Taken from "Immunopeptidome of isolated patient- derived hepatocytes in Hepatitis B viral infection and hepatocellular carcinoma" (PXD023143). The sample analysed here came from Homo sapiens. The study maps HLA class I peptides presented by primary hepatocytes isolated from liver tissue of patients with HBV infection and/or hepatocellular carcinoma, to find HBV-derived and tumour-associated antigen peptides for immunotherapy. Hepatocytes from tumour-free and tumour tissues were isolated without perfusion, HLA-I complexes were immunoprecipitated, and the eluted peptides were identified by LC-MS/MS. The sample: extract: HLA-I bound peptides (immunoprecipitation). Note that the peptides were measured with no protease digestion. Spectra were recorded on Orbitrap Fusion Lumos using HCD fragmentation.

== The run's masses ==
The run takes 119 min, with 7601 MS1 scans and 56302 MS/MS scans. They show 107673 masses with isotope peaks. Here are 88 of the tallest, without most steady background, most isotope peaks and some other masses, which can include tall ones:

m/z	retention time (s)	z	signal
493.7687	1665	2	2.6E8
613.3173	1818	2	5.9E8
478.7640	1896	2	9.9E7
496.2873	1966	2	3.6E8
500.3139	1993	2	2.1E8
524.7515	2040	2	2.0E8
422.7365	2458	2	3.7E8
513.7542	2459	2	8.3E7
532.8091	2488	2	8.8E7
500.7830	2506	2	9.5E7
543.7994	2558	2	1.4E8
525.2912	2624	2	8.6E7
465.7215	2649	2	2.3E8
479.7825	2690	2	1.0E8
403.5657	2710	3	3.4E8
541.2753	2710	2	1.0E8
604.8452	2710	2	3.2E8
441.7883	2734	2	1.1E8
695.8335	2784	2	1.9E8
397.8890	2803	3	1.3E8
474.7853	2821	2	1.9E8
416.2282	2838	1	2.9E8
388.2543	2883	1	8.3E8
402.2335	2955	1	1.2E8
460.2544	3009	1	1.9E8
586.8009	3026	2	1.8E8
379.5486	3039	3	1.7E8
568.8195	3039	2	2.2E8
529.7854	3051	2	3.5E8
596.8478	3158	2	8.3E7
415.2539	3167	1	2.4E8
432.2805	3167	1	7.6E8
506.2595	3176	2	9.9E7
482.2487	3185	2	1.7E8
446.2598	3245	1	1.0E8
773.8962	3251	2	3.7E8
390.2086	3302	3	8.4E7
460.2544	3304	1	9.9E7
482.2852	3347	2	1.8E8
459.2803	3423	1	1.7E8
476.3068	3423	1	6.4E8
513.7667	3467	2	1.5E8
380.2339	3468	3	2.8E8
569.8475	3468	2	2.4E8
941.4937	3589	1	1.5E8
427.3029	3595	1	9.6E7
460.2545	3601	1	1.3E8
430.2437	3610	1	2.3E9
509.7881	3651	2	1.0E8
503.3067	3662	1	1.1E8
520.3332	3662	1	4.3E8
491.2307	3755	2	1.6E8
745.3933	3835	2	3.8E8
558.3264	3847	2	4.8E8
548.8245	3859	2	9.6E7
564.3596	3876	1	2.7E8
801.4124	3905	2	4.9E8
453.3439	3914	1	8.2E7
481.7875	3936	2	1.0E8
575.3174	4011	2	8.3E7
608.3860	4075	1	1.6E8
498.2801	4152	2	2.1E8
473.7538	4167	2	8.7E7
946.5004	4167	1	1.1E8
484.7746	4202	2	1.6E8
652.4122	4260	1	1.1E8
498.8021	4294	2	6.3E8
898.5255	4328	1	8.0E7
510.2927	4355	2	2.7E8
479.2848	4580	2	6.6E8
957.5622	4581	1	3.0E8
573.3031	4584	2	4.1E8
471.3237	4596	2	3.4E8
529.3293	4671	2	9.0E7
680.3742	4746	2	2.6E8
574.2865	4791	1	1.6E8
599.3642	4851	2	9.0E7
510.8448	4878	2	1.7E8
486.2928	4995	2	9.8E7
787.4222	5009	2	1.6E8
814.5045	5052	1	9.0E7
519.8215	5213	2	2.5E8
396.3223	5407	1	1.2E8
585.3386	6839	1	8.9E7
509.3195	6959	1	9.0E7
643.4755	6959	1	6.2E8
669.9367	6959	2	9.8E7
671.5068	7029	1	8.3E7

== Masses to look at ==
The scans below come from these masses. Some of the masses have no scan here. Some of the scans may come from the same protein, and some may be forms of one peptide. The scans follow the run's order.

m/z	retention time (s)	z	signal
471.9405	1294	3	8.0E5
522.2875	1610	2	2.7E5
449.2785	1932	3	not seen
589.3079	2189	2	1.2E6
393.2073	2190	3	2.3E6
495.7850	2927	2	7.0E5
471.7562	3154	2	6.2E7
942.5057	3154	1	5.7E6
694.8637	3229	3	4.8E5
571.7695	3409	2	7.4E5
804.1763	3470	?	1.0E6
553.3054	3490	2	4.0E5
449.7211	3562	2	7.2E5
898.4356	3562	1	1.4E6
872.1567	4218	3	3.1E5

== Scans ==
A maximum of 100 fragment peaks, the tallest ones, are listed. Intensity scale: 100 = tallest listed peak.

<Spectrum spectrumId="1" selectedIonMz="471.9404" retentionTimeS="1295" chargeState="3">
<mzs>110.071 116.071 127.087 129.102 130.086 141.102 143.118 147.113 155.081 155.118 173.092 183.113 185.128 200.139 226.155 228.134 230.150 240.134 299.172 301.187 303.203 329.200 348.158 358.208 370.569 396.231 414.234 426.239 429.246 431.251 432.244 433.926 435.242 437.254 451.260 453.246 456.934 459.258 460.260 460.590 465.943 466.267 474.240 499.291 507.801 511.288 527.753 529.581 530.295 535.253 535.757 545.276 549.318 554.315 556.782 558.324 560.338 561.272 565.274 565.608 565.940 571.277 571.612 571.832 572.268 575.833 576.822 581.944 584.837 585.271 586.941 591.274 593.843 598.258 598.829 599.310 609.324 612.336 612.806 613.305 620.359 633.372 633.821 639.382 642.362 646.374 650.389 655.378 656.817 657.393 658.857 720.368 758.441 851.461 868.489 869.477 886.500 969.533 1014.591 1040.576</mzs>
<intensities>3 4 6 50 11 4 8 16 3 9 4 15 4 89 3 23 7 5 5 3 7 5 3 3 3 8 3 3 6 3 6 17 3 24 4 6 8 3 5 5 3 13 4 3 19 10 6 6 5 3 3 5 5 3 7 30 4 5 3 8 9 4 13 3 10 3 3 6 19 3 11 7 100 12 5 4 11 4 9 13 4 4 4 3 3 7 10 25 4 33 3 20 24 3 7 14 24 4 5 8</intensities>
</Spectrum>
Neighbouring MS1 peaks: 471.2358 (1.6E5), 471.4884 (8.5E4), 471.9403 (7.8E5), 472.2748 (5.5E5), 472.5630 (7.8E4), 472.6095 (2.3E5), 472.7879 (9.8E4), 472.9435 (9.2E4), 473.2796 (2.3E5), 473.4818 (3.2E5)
Candidate: NLATKQTPKEGVK
Confidence: 0.99
Source protein: Succinate--CoA ligase [GDP-forming] subunit beta, mitochondrial (SUCLG2, Q96I99)
Matched peaks: 129.102 is y1-H2O; 130.086 is y1-NH3; 147.113 is y1; 155.081 is int AT-H2O; 173.092 is int AT; 185.128 is int LA; 200.139 is a2; 226.155 is int PK; 228.134 is b2; 230.150 is int TK; 299.172 is b3; 301.187 is int ATK; 303.203 is y3; 329.200 is y6^2+; 358.208 is int TKQ; 396.231 is y11^3+; 414.234 is y4-H2O; 429.246 is int ATKQ; 432.244 is y4; 433.926 is y12^3+; 435.242 is y8-NH3^2+; 459.258 is int TKQT; 466.267 is precursor-NH3^3+; 499.291 is y9-NH3^2+; 507.801 is y9^2+; 511.288 is b5-NH3; 549.318 is y10-H2O^2+; 558.324 is y10^2+; 560.338 is y5; 584.837 is y11-H2O^2+; 593.843 is y11^2+; 639.382 is y6-H2O; 650.389 is y12^2+; 657.393 is y6; 758.441 is y7; 868.489 is y8-H2O; 869.477 is y8-NH3; 886.500 is y8; 1014.591 is y9

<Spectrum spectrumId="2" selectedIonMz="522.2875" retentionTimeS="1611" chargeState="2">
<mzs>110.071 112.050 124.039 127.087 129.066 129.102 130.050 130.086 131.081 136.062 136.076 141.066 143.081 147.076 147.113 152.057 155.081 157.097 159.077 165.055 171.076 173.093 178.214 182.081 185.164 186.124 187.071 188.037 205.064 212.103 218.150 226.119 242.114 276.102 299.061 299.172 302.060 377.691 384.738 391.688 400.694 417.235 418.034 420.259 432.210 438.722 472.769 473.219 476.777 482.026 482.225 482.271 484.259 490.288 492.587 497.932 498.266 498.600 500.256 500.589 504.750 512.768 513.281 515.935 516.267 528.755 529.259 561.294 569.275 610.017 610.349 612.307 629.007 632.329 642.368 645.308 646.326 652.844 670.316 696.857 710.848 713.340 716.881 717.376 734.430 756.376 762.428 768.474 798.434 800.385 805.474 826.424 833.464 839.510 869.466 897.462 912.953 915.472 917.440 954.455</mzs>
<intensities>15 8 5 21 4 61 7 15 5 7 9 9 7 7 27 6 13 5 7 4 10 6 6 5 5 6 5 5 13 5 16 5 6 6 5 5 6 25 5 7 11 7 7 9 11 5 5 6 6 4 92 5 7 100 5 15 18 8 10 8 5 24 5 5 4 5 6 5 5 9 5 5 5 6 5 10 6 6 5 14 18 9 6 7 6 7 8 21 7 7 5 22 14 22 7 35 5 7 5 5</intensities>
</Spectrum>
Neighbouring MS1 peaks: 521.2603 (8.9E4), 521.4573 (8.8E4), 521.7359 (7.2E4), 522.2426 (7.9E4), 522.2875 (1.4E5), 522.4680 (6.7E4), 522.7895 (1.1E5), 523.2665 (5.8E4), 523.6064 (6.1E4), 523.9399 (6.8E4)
Candidate: GM(+15.99)APRPSLAK
Confidence: 0.99
Source protein: Vitronectin (VTN, P04004)
Matched peaks: 129.102 is y1-H2O; 130.086 is y1-NH3; 141.066 is b2-CH4SO; 147.113 is y1; 205.064 is b2; 212.103 is b3-CH4SO; 218.150 is y2; 276.102 is b3; 384.738 is y7^2+; 420.259 is y8^2+; 490.288 is precursor-CH4SO^2+; 513.281 is precursor-H2O^2+; 529.259 is b5; 713.340 is b7; 762.428 is b8-CH4SO; 768.474 is y7; 798.434 is a8; 826.424 is b8; 833.464 is b9-CH4SO; 839.510 is y8; 869.466 is a9; 897.462 is b9

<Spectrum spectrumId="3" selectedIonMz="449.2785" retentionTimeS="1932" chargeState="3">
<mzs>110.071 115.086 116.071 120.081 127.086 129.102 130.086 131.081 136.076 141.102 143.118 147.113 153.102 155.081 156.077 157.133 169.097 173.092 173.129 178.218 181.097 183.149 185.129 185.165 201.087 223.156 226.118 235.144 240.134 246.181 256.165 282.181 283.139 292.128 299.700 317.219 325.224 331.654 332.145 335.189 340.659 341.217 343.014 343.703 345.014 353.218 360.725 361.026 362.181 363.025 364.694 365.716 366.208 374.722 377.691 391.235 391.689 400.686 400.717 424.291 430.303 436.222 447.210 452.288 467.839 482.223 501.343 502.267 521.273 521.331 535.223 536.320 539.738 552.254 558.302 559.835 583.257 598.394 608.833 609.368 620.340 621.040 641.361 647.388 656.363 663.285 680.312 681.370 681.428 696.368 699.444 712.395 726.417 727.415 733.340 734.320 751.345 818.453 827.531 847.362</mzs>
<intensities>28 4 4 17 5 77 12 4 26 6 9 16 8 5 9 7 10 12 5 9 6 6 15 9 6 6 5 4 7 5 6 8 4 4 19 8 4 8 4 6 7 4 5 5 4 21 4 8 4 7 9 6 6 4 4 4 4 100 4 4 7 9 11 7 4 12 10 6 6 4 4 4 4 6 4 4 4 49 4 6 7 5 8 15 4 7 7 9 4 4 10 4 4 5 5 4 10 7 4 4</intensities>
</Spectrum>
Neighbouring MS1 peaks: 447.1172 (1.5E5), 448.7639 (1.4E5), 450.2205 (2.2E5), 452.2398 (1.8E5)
Candidate: KVYQKTPALAVK
Confidence: 0.99
Source protein: Ferroportin (SLC40A1, Q9NP59)
Matched peaks: 129.102 is y1-H2O; 130.086 is y1-NH3; 136.076 is imm. Y; 147.113 is y1; 246.181 is y2; 256.165 is int ALA; 282.181 is int PAL; 299.700 is y6^2+; 317.219 is y3; 341.217 is y7-H2O^2+; 353.218 is int PALA; 365.716 is b6-H2O^2+; 366.208 is b6-NH3^2+; 374.722 is b6^2+; 391.235 is b3; 430.303 is y4; 452.288 is int PALAV; 501.343 is y5; 502.267 is b4-NH3; 521.273 is int YQKT; 559.835 is y10^2+; 598.394 is y6; 609.368 is y11^2+; 647.388 is b5; 681.428 is y7-H2O; 699.444 is y7; 827.531 is y8

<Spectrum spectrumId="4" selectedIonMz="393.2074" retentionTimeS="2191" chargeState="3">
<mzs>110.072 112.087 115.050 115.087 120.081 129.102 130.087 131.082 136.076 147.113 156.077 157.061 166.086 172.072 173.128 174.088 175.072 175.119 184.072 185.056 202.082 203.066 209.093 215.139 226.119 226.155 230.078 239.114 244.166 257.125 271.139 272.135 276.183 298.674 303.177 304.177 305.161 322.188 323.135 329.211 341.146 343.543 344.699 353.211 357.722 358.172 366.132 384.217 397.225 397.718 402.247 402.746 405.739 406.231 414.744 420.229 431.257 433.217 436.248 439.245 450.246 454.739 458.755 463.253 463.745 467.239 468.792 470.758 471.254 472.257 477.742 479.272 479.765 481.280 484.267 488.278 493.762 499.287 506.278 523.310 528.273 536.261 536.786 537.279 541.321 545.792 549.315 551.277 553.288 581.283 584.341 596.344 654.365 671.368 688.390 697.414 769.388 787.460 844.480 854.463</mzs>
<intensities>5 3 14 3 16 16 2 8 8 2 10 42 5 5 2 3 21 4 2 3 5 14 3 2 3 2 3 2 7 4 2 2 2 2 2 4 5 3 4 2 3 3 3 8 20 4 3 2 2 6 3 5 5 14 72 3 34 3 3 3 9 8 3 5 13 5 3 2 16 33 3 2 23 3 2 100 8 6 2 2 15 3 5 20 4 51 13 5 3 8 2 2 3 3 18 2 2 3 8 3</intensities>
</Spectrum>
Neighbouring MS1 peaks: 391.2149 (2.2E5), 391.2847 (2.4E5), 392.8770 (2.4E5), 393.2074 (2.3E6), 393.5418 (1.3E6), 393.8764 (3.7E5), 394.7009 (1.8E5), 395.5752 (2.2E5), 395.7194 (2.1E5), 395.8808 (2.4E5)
Candidate: SDNGVRVQRF
Confidence: 0.99
Source protein: Succinate--CoA ligase [GDP-forming] subunit beta, mitochondrial (SUCLG2, Q96I99)
Matched peaks: 112.087 is imm. R-NH3; 120.081 is imm. F; 166.086 is y1; 172.072 is int NG; 175.072 is a2; 185.056 is b2-H2O; 202.082 is int DN-CO; 203.066 is b2; 230.078 is int DN; 271.139 is int NGV; 304.177 is y2-H2O; 305.161 is y2-NH3; 322.188 is y2; 344.699 is y5-NH3^2+; 353.211 is y5^2+; 402.746 is y6^2+; 431.257 is y7^2+; 433.217 is y3-NH3; 450.246 is y3; 479.765 is y8-NH3^2+; 488.278 is y8^2+; 536.786 is y9-H2O^2+; 537.279 is y9-NH3^2+; 545.792 is y9^2+; 549.315 is y4; 688.390 is y5-NH3; 787.460 is y6-NH3; 844.480 is y7-NH3

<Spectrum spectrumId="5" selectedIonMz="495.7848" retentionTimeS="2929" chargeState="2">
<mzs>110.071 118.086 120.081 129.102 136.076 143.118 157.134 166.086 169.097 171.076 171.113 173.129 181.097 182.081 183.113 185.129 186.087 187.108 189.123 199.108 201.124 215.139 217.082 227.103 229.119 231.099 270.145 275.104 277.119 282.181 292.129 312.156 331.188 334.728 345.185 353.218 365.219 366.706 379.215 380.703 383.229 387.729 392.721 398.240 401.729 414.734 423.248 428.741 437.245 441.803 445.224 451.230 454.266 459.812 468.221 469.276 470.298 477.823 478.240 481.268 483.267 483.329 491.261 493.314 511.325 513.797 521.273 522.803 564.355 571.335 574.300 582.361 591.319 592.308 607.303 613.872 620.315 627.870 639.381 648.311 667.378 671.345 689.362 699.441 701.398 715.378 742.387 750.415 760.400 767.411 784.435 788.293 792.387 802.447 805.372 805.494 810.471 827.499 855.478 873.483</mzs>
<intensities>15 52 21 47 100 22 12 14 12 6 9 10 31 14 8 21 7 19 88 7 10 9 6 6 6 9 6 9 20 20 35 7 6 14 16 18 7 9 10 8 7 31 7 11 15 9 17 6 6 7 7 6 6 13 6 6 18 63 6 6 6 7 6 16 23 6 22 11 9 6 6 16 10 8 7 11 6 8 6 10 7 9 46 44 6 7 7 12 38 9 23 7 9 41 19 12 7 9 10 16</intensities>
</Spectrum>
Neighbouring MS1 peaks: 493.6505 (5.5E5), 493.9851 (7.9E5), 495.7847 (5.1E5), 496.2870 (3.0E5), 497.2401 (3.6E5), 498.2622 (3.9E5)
Candidate: YQKTPALAV
Confidence: 0.99
Source protein: Ferroportin (SLC40A1, Q9NP59)
Matched peaks: 118.086 is y1; 136.076 is imm. Y; 171.113 is y2-H2O; 189.123 is y2; 270.145 is int TPA; 275.104 is b2-NH3; 282.181 is int PAL; 292.129 is b2; 345.185 is b6^2+; 353.218 is int PALA; 383.229 is int TPAL; 392.721 is b7-H2O^2+; 398.240 is int KTPA; 401.729 is b7^2+; 437.245 is b8^2+; 470.298 is y5; 521.273 is b4; 689.362 is b6; 699.441 is y7; 784.435 is b7-H2O; 802.447 is b7; 810.471 is y8-NH3; 827.499 is y8; 855.478 is b8-H2O; 873.483 is b8

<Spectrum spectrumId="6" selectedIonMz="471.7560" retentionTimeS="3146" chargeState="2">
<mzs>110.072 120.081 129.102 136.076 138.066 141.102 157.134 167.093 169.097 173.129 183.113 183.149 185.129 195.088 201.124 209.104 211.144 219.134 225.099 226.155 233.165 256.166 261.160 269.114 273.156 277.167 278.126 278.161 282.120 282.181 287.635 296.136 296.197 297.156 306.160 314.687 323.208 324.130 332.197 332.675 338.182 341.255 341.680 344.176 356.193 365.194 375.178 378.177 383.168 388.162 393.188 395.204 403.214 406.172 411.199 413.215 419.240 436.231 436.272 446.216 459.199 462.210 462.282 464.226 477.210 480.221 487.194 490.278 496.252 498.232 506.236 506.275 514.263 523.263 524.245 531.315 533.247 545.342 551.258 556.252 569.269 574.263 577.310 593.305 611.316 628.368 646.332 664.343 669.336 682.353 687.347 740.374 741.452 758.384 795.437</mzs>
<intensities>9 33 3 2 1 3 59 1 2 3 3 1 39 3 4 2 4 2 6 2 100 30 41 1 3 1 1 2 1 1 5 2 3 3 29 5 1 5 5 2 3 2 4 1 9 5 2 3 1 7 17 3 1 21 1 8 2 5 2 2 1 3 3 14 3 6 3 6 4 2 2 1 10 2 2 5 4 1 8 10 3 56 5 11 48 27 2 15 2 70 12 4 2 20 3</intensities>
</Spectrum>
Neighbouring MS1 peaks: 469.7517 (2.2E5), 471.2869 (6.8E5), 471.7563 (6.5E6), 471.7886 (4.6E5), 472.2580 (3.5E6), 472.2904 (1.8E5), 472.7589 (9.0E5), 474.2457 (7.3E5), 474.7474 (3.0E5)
Candidate: ALALPAHSY
Confidence: 0.99
Source protein: Vitronectin (VTN, P04004)
Matched peaks: 110.072 is imm. H; 136.076 is imm. Y; 157.134 is a2; 185.129 is b2; 256.166 is b3; 269.114 is y2; 278.126 is int AHS-H2O; 282.181 is int ALP; 287.635 is y5^2+; 296.136 is int AHS; 344.176 is y6^2+; 388.162 is y3-H2O; 393.188 is int PAHS; 406.172 is y3; 419.240 is int LPAH; 459.199 is y4-H2O; 477.210 is y4; 556.252 is y5-H2O; 574.263 is y5; 669.336 is y6-H2O; 687.347 is y6; 740.374 is y7-H2O; 758.384 is y7
Likely also present: FIAPTGHSL, charge 2, m/z 471.76; its peaks: 219.134 is y2; 261.160 is b2; 332.197 is b3; 356.193 is y3; 413.215 is y4; 514.263 is y5; 611.316 is y6; 682.353 is y7; 795.437 is y8

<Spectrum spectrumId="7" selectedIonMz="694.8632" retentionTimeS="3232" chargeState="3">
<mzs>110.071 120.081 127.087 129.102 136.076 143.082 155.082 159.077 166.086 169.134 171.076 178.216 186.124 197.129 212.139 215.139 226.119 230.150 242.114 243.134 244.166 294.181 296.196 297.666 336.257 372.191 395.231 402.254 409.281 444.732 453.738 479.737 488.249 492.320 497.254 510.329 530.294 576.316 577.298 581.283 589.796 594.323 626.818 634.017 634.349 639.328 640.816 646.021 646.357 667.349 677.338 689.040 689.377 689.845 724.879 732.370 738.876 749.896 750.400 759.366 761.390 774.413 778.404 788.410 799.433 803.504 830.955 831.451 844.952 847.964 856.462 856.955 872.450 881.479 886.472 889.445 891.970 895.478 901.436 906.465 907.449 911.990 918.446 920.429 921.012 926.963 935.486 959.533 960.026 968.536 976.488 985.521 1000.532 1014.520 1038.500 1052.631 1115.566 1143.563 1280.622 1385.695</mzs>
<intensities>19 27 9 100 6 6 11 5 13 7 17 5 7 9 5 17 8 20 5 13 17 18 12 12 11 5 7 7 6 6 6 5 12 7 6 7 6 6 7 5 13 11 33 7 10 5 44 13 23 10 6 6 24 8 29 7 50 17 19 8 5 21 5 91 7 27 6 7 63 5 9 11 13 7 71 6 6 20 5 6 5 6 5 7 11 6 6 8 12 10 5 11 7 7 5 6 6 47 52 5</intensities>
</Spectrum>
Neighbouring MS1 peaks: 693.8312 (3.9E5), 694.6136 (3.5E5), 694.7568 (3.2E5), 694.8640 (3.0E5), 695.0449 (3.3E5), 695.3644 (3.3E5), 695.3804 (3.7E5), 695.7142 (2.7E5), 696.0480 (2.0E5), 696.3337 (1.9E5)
Candidate: no reliable match
A peptide near this m/z would explain some peaks: LEEATRVSQEHPVVLTKF, charge 3, m/z 695.05; its peaks: 166.086 is y1; 243.134 is b2; 294.181 is y2; 395.231 is y3; 799.433 is b7; 803.504 is y7; 1014.520 is b9; 1143.563 is b10; 1280.622 is b11

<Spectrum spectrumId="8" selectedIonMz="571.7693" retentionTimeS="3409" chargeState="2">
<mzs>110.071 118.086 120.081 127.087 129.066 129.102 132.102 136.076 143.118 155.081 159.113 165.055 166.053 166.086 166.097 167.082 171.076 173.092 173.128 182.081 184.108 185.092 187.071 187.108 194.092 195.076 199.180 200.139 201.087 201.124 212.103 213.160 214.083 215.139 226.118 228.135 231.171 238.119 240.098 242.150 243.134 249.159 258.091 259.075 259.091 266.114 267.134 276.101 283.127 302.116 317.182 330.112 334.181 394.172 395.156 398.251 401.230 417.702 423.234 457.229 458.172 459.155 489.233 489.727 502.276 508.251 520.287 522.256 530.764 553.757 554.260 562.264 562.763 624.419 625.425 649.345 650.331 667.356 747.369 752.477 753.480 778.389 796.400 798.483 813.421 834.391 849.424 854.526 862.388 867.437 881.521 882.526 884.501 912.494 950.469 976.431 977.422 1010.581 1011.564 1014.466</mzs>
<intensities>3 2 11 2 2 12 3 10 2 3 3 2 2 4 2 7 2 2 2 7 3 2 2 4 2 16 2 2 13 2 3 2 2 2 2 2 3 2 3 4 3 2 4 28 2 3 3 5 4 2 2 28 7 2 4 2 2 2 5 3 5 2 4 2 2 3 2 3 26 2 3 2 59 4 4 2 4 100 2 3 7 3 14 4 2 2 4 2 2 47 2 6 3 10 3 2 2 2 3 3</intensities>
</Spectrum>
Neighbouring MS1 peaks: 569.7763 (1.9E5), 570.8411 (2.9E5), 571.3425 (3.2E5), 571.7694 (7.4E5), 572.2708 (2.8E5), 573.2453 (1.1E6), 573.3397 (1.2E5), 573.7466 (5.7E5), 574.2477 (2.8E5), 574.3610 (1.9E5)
Candidate: QM(+15.99)AEPFRTF
Confidence: 0.99
Source protein: Ferroportin (SLC40A1, Q9NP59)
Matched peaks: 120.081 is imm. F; 166.086 is y1; 173.092 is int AE-CO; 201.087 is int AE; 212.103 is b2-CH4SO; 258.091 is b2-H2O; 259.075 is b2-NH3; 267.134 is y2; 276.101 is b2; 330.112 is b3-NH3; 334.181 is y5^2+; 401.230 is int PFR; 423.234 is y3; 458.172 is b4-H2O; 459.155 is b4-NH3; 489.233 is b8^2+; 502.276 is int PFRT; 562.763 is precursor-H2O^2+; 649.345 is y5-H2O; 650.331 is y5-NH3; 667.356 is y5; 778.389 is y6-H2O; 796.400 is y6; 849.424 is y7-H2O; 867.437 is y7; 950.469 is y8-CH4SO; 1014.466 is y8

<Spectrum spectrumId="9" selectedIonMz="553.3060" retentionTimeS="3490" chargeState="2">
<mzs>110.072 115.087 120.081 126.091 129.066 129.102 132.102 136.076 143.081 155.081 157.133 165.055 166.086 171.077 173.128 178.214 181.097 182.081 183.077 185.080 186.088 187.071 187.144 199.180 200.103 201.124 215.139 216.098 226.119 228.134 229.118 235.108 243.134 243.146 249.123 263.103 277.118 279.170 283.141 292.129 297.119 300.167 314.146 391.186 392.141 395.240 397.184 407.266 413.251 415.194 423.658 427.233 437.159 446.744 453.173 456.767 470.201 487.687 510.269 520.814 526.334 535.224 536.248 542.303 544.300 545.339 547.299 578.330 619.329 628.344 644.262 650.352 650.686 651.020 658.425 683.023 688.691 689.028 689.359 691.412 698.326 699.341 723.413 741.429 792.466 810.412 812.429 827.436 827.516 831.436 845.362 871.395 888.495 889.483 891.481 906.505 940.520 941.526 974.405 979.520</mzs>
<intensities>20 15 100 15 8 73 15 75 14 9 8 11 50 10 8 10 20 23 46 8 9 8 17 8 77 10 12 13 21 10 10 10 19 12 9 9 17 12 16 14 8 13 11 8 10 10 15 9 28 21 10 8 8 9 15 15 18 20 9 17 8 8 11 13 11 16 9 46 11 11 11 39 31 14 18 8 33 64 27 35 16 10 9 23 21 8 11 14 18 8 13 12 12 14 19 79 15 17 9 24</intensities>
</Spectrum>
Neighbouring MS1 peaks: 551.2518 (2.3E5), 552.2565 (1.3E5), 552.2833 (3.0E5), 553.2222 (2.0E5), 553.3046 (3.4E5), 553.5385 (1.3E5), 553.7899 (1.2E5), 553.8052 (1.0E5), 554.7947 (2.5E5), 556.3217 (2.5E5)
Candidate: AQNTLGNKLF
Confidence: 0.99
Source protein: Ferroportin (SLC40A1, Q9NP59)
Matched peaks: 120.081 is imm. F; 166.086 is y1; 183.077 is b2-NH3; 200.103 is b2; 279.170 is y2; 297.119 is b3-NH3; 300.167 is int GNK; 314.146 is b3; 397.184 is b4-H2O; 407.266 is y3; 413.251 is int LGNK; 415.194 is b4; 510.269 is b5-H2O; 544.300 is precursor-H2O^2+; 578.330 is y5; 691.412 is y6; 699.341 is b7; 792.466 is y7; 810.412 is b8-NH3; 827.436 is b8; 888.495 is y8-H2O; 889.483 is y8-NH3; 906.505 is y8; 940.520 is b9; 941.526 is b9 M+1

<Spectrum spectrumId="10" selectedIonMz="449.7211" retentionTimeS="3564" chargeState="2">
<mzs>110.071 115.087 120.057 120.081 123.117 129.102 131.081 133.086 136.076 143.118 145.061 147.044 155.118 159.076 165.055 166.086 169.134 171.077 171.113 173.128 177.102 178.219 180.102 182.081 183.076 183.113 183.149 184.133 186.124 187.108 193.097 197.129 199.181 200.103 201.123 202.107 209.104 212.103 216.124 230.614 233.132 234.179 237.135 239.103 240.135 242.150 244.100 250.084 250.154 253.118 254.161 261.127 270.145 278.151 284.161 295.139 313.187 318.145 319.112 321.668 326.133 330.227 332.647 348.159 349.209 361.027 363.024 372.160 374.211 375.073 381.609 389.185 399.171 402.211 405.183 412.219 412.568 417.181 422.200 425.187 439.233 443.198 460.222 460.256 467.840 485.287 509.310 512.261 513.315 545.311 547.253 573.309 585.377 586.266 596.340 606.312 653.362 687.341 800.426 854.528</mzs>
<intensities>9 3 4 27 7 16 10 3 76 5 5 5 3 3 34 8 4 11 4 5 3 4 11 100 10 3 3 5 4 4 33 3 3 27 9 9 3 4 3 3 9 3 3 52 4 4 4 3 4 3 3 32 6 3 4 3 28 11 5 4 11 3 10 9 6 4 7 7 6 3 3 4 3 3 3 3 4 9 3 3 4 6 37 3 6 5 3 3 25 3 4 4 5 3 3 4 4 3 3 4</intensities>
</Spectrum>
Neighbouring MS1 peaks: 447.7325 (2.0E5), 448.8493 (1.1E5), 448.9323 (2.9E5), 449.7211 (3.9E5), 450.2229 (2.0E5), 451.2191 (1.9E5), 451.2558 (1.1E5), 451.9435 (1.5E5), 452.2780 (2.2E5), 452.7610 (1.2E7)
Candidate: AQLM(+15.99)ISGY
Confidence: 0.99
Source protein: Solute carrier organic anion transporter family member 2B1 (SLCO2B1, O94956)
Matched peaks: 136.076 is imm. Y; 182.081 is y1; 183.076 is b2-NH3; 200.103 is b2; 239.103 is y2; 313.187 is b3; 326.133 is y3; 348.159 is int M(+15.99)IS; 374.211 is int LM(+15.99)I; 389.185 is int QLM(+15.99); 405.183 is int M(+15.99)ISG; 443.198 is b4-NH3; 460.222 is b4; 509.310 is b5-CH4SO; 545.311 is a5; 573.309 is b5; 596.340 is b6-CH4SO; 653.362 is b7-CH4SO

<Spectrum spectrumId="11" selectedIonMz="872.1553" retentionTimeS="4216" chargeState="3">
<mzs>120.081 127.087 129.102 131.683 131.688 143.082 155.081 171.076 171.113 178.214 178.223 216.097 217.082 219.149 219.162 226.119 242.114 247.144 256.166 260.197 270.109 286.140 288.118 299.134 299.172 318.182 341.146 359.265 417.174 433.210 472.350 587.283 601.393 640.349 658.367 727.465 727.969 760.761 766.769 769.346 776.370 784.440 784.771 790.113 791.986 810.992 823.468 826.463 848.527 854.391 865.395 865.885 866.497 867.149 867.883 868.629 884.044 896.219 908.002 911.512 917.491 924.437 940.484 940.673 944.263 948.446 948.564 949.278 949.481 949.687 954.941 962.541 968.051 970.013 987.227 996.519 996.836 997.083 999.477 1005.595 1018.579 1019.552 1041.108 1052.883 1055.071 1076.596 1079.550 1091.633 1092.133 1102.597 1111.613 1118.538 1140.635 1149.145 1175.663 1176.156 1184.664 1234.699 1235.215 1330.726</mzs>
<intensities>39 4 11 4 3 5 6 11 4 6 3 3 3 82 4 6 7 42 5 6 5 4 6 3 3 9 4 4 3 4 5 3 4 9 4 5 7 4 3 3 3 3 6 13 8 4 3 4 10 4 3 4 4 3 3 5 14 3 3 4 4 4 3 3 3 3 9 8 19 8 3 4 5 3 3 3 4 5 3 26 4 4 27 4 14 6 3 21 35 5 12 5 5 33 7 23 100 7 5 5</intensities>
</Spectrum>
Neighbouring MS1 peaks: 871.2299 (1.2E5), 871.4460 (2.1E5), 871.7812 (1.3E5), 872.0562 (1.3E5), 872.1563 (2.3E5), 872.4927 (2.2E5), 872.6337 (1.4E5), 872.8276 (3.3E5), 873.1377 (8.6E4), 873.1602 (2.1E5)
Candidate: FVADTANEALEAAKRLNAKEIVLK
Confidence: 0.99
Source protein: Succinate--CoA ligase [GDP-forming] subunit beta, mitochondrial (SUCLG2, Q96I99)
Matched peaks: 120.081 is imm. F; 129.102 is y1-H2O; 143.082 is int AA; 171.113 is int VA; 217.082 is int DT; 219.149 is a2; 247.144 is b2; 260.197 is y2; 270.109 is int ADT-H2O; 286.140 is int VAD; 288.118 is int ADT; 299.172 is int LNA; 318.182 is b3; 359.265 is y3; 433.210 is b4; 472.350 is y4; 587.283 is b6-H2O; 601.393 is y5; 727.465 is y13^2+; 727.969 is y13^2+ M+1; 790.113 is y22^3+; 791.986 is y14^2+; 848.527 is y15^2+; 884.044 is y16^2+; 948.564 is y17^2+; 997.083 is y18-NH3^2+; 1005.595 is y18^2+; 1041.108 is y19^2+; 1091.633 is y20^2+; 1092.133 is y20^2+ M+1; 1140.635 is y21-NH3^2+; 1149.145 is y21^2+; 1175.663 is y22-H2O^2+; 1176.156 is y22-NH3^2+; 1184.664 is y22^2+

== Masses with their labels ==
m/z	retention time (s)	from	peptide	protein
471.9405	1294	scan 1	NLATKQTPKEGVK	SUCLG2
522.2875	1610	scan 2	GM(+15.99)APRPSLAK	VTN
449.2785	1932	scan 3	KVYQKTPALAVK	SLC40A1
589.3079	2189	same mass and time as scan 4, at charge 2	SDNGVRVQRF	SUCLG2
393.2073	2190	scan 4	SDNGVRVQRF	SUCLG2
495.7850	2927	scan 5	YQKTPALAV	SLC40A1
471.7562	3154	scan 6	ALALPAHSY	VTN
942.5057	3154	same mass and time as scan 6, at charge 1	ALALPAHSY	VTN
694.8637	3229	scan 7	unknown	-
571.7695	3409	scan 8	QM(+15.99)AEPFRTF	SLC40A1
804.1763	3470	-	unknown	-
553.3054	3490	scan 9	AQNTLGNKLF	SLC40A1
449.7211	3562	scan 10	AQLM(+15.99)ISGY	SLCO2B1
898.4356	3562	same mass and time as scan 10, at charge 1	AQLM(+15.99)ISGY	SLCO2B1
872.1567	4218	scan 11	FVADTANEALEAAKRLNAKEIVLK	SUCLG2

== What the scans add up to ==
- Scans 1, 4 and 11: 3 peptides of Succinate--CoA ligase [GDP-forming] subunit beta, mitochondrial (SUCLG2, Q96I99). These scans cover residues 50-83 and 124-136 of its 432 residues.
- Scans 2 and 6: 2 peptides of Vitronectin (VTN, P04004). These scans cover residues 257-265 and 358-367 of its 478 residues.
- Scans 3, 5, 8 and 9: 4 peptides of Ferroportin (SLC40A1, Q9NP59). These scans cover residues 225-236, 287-295 and 542-551 of its 571 residues.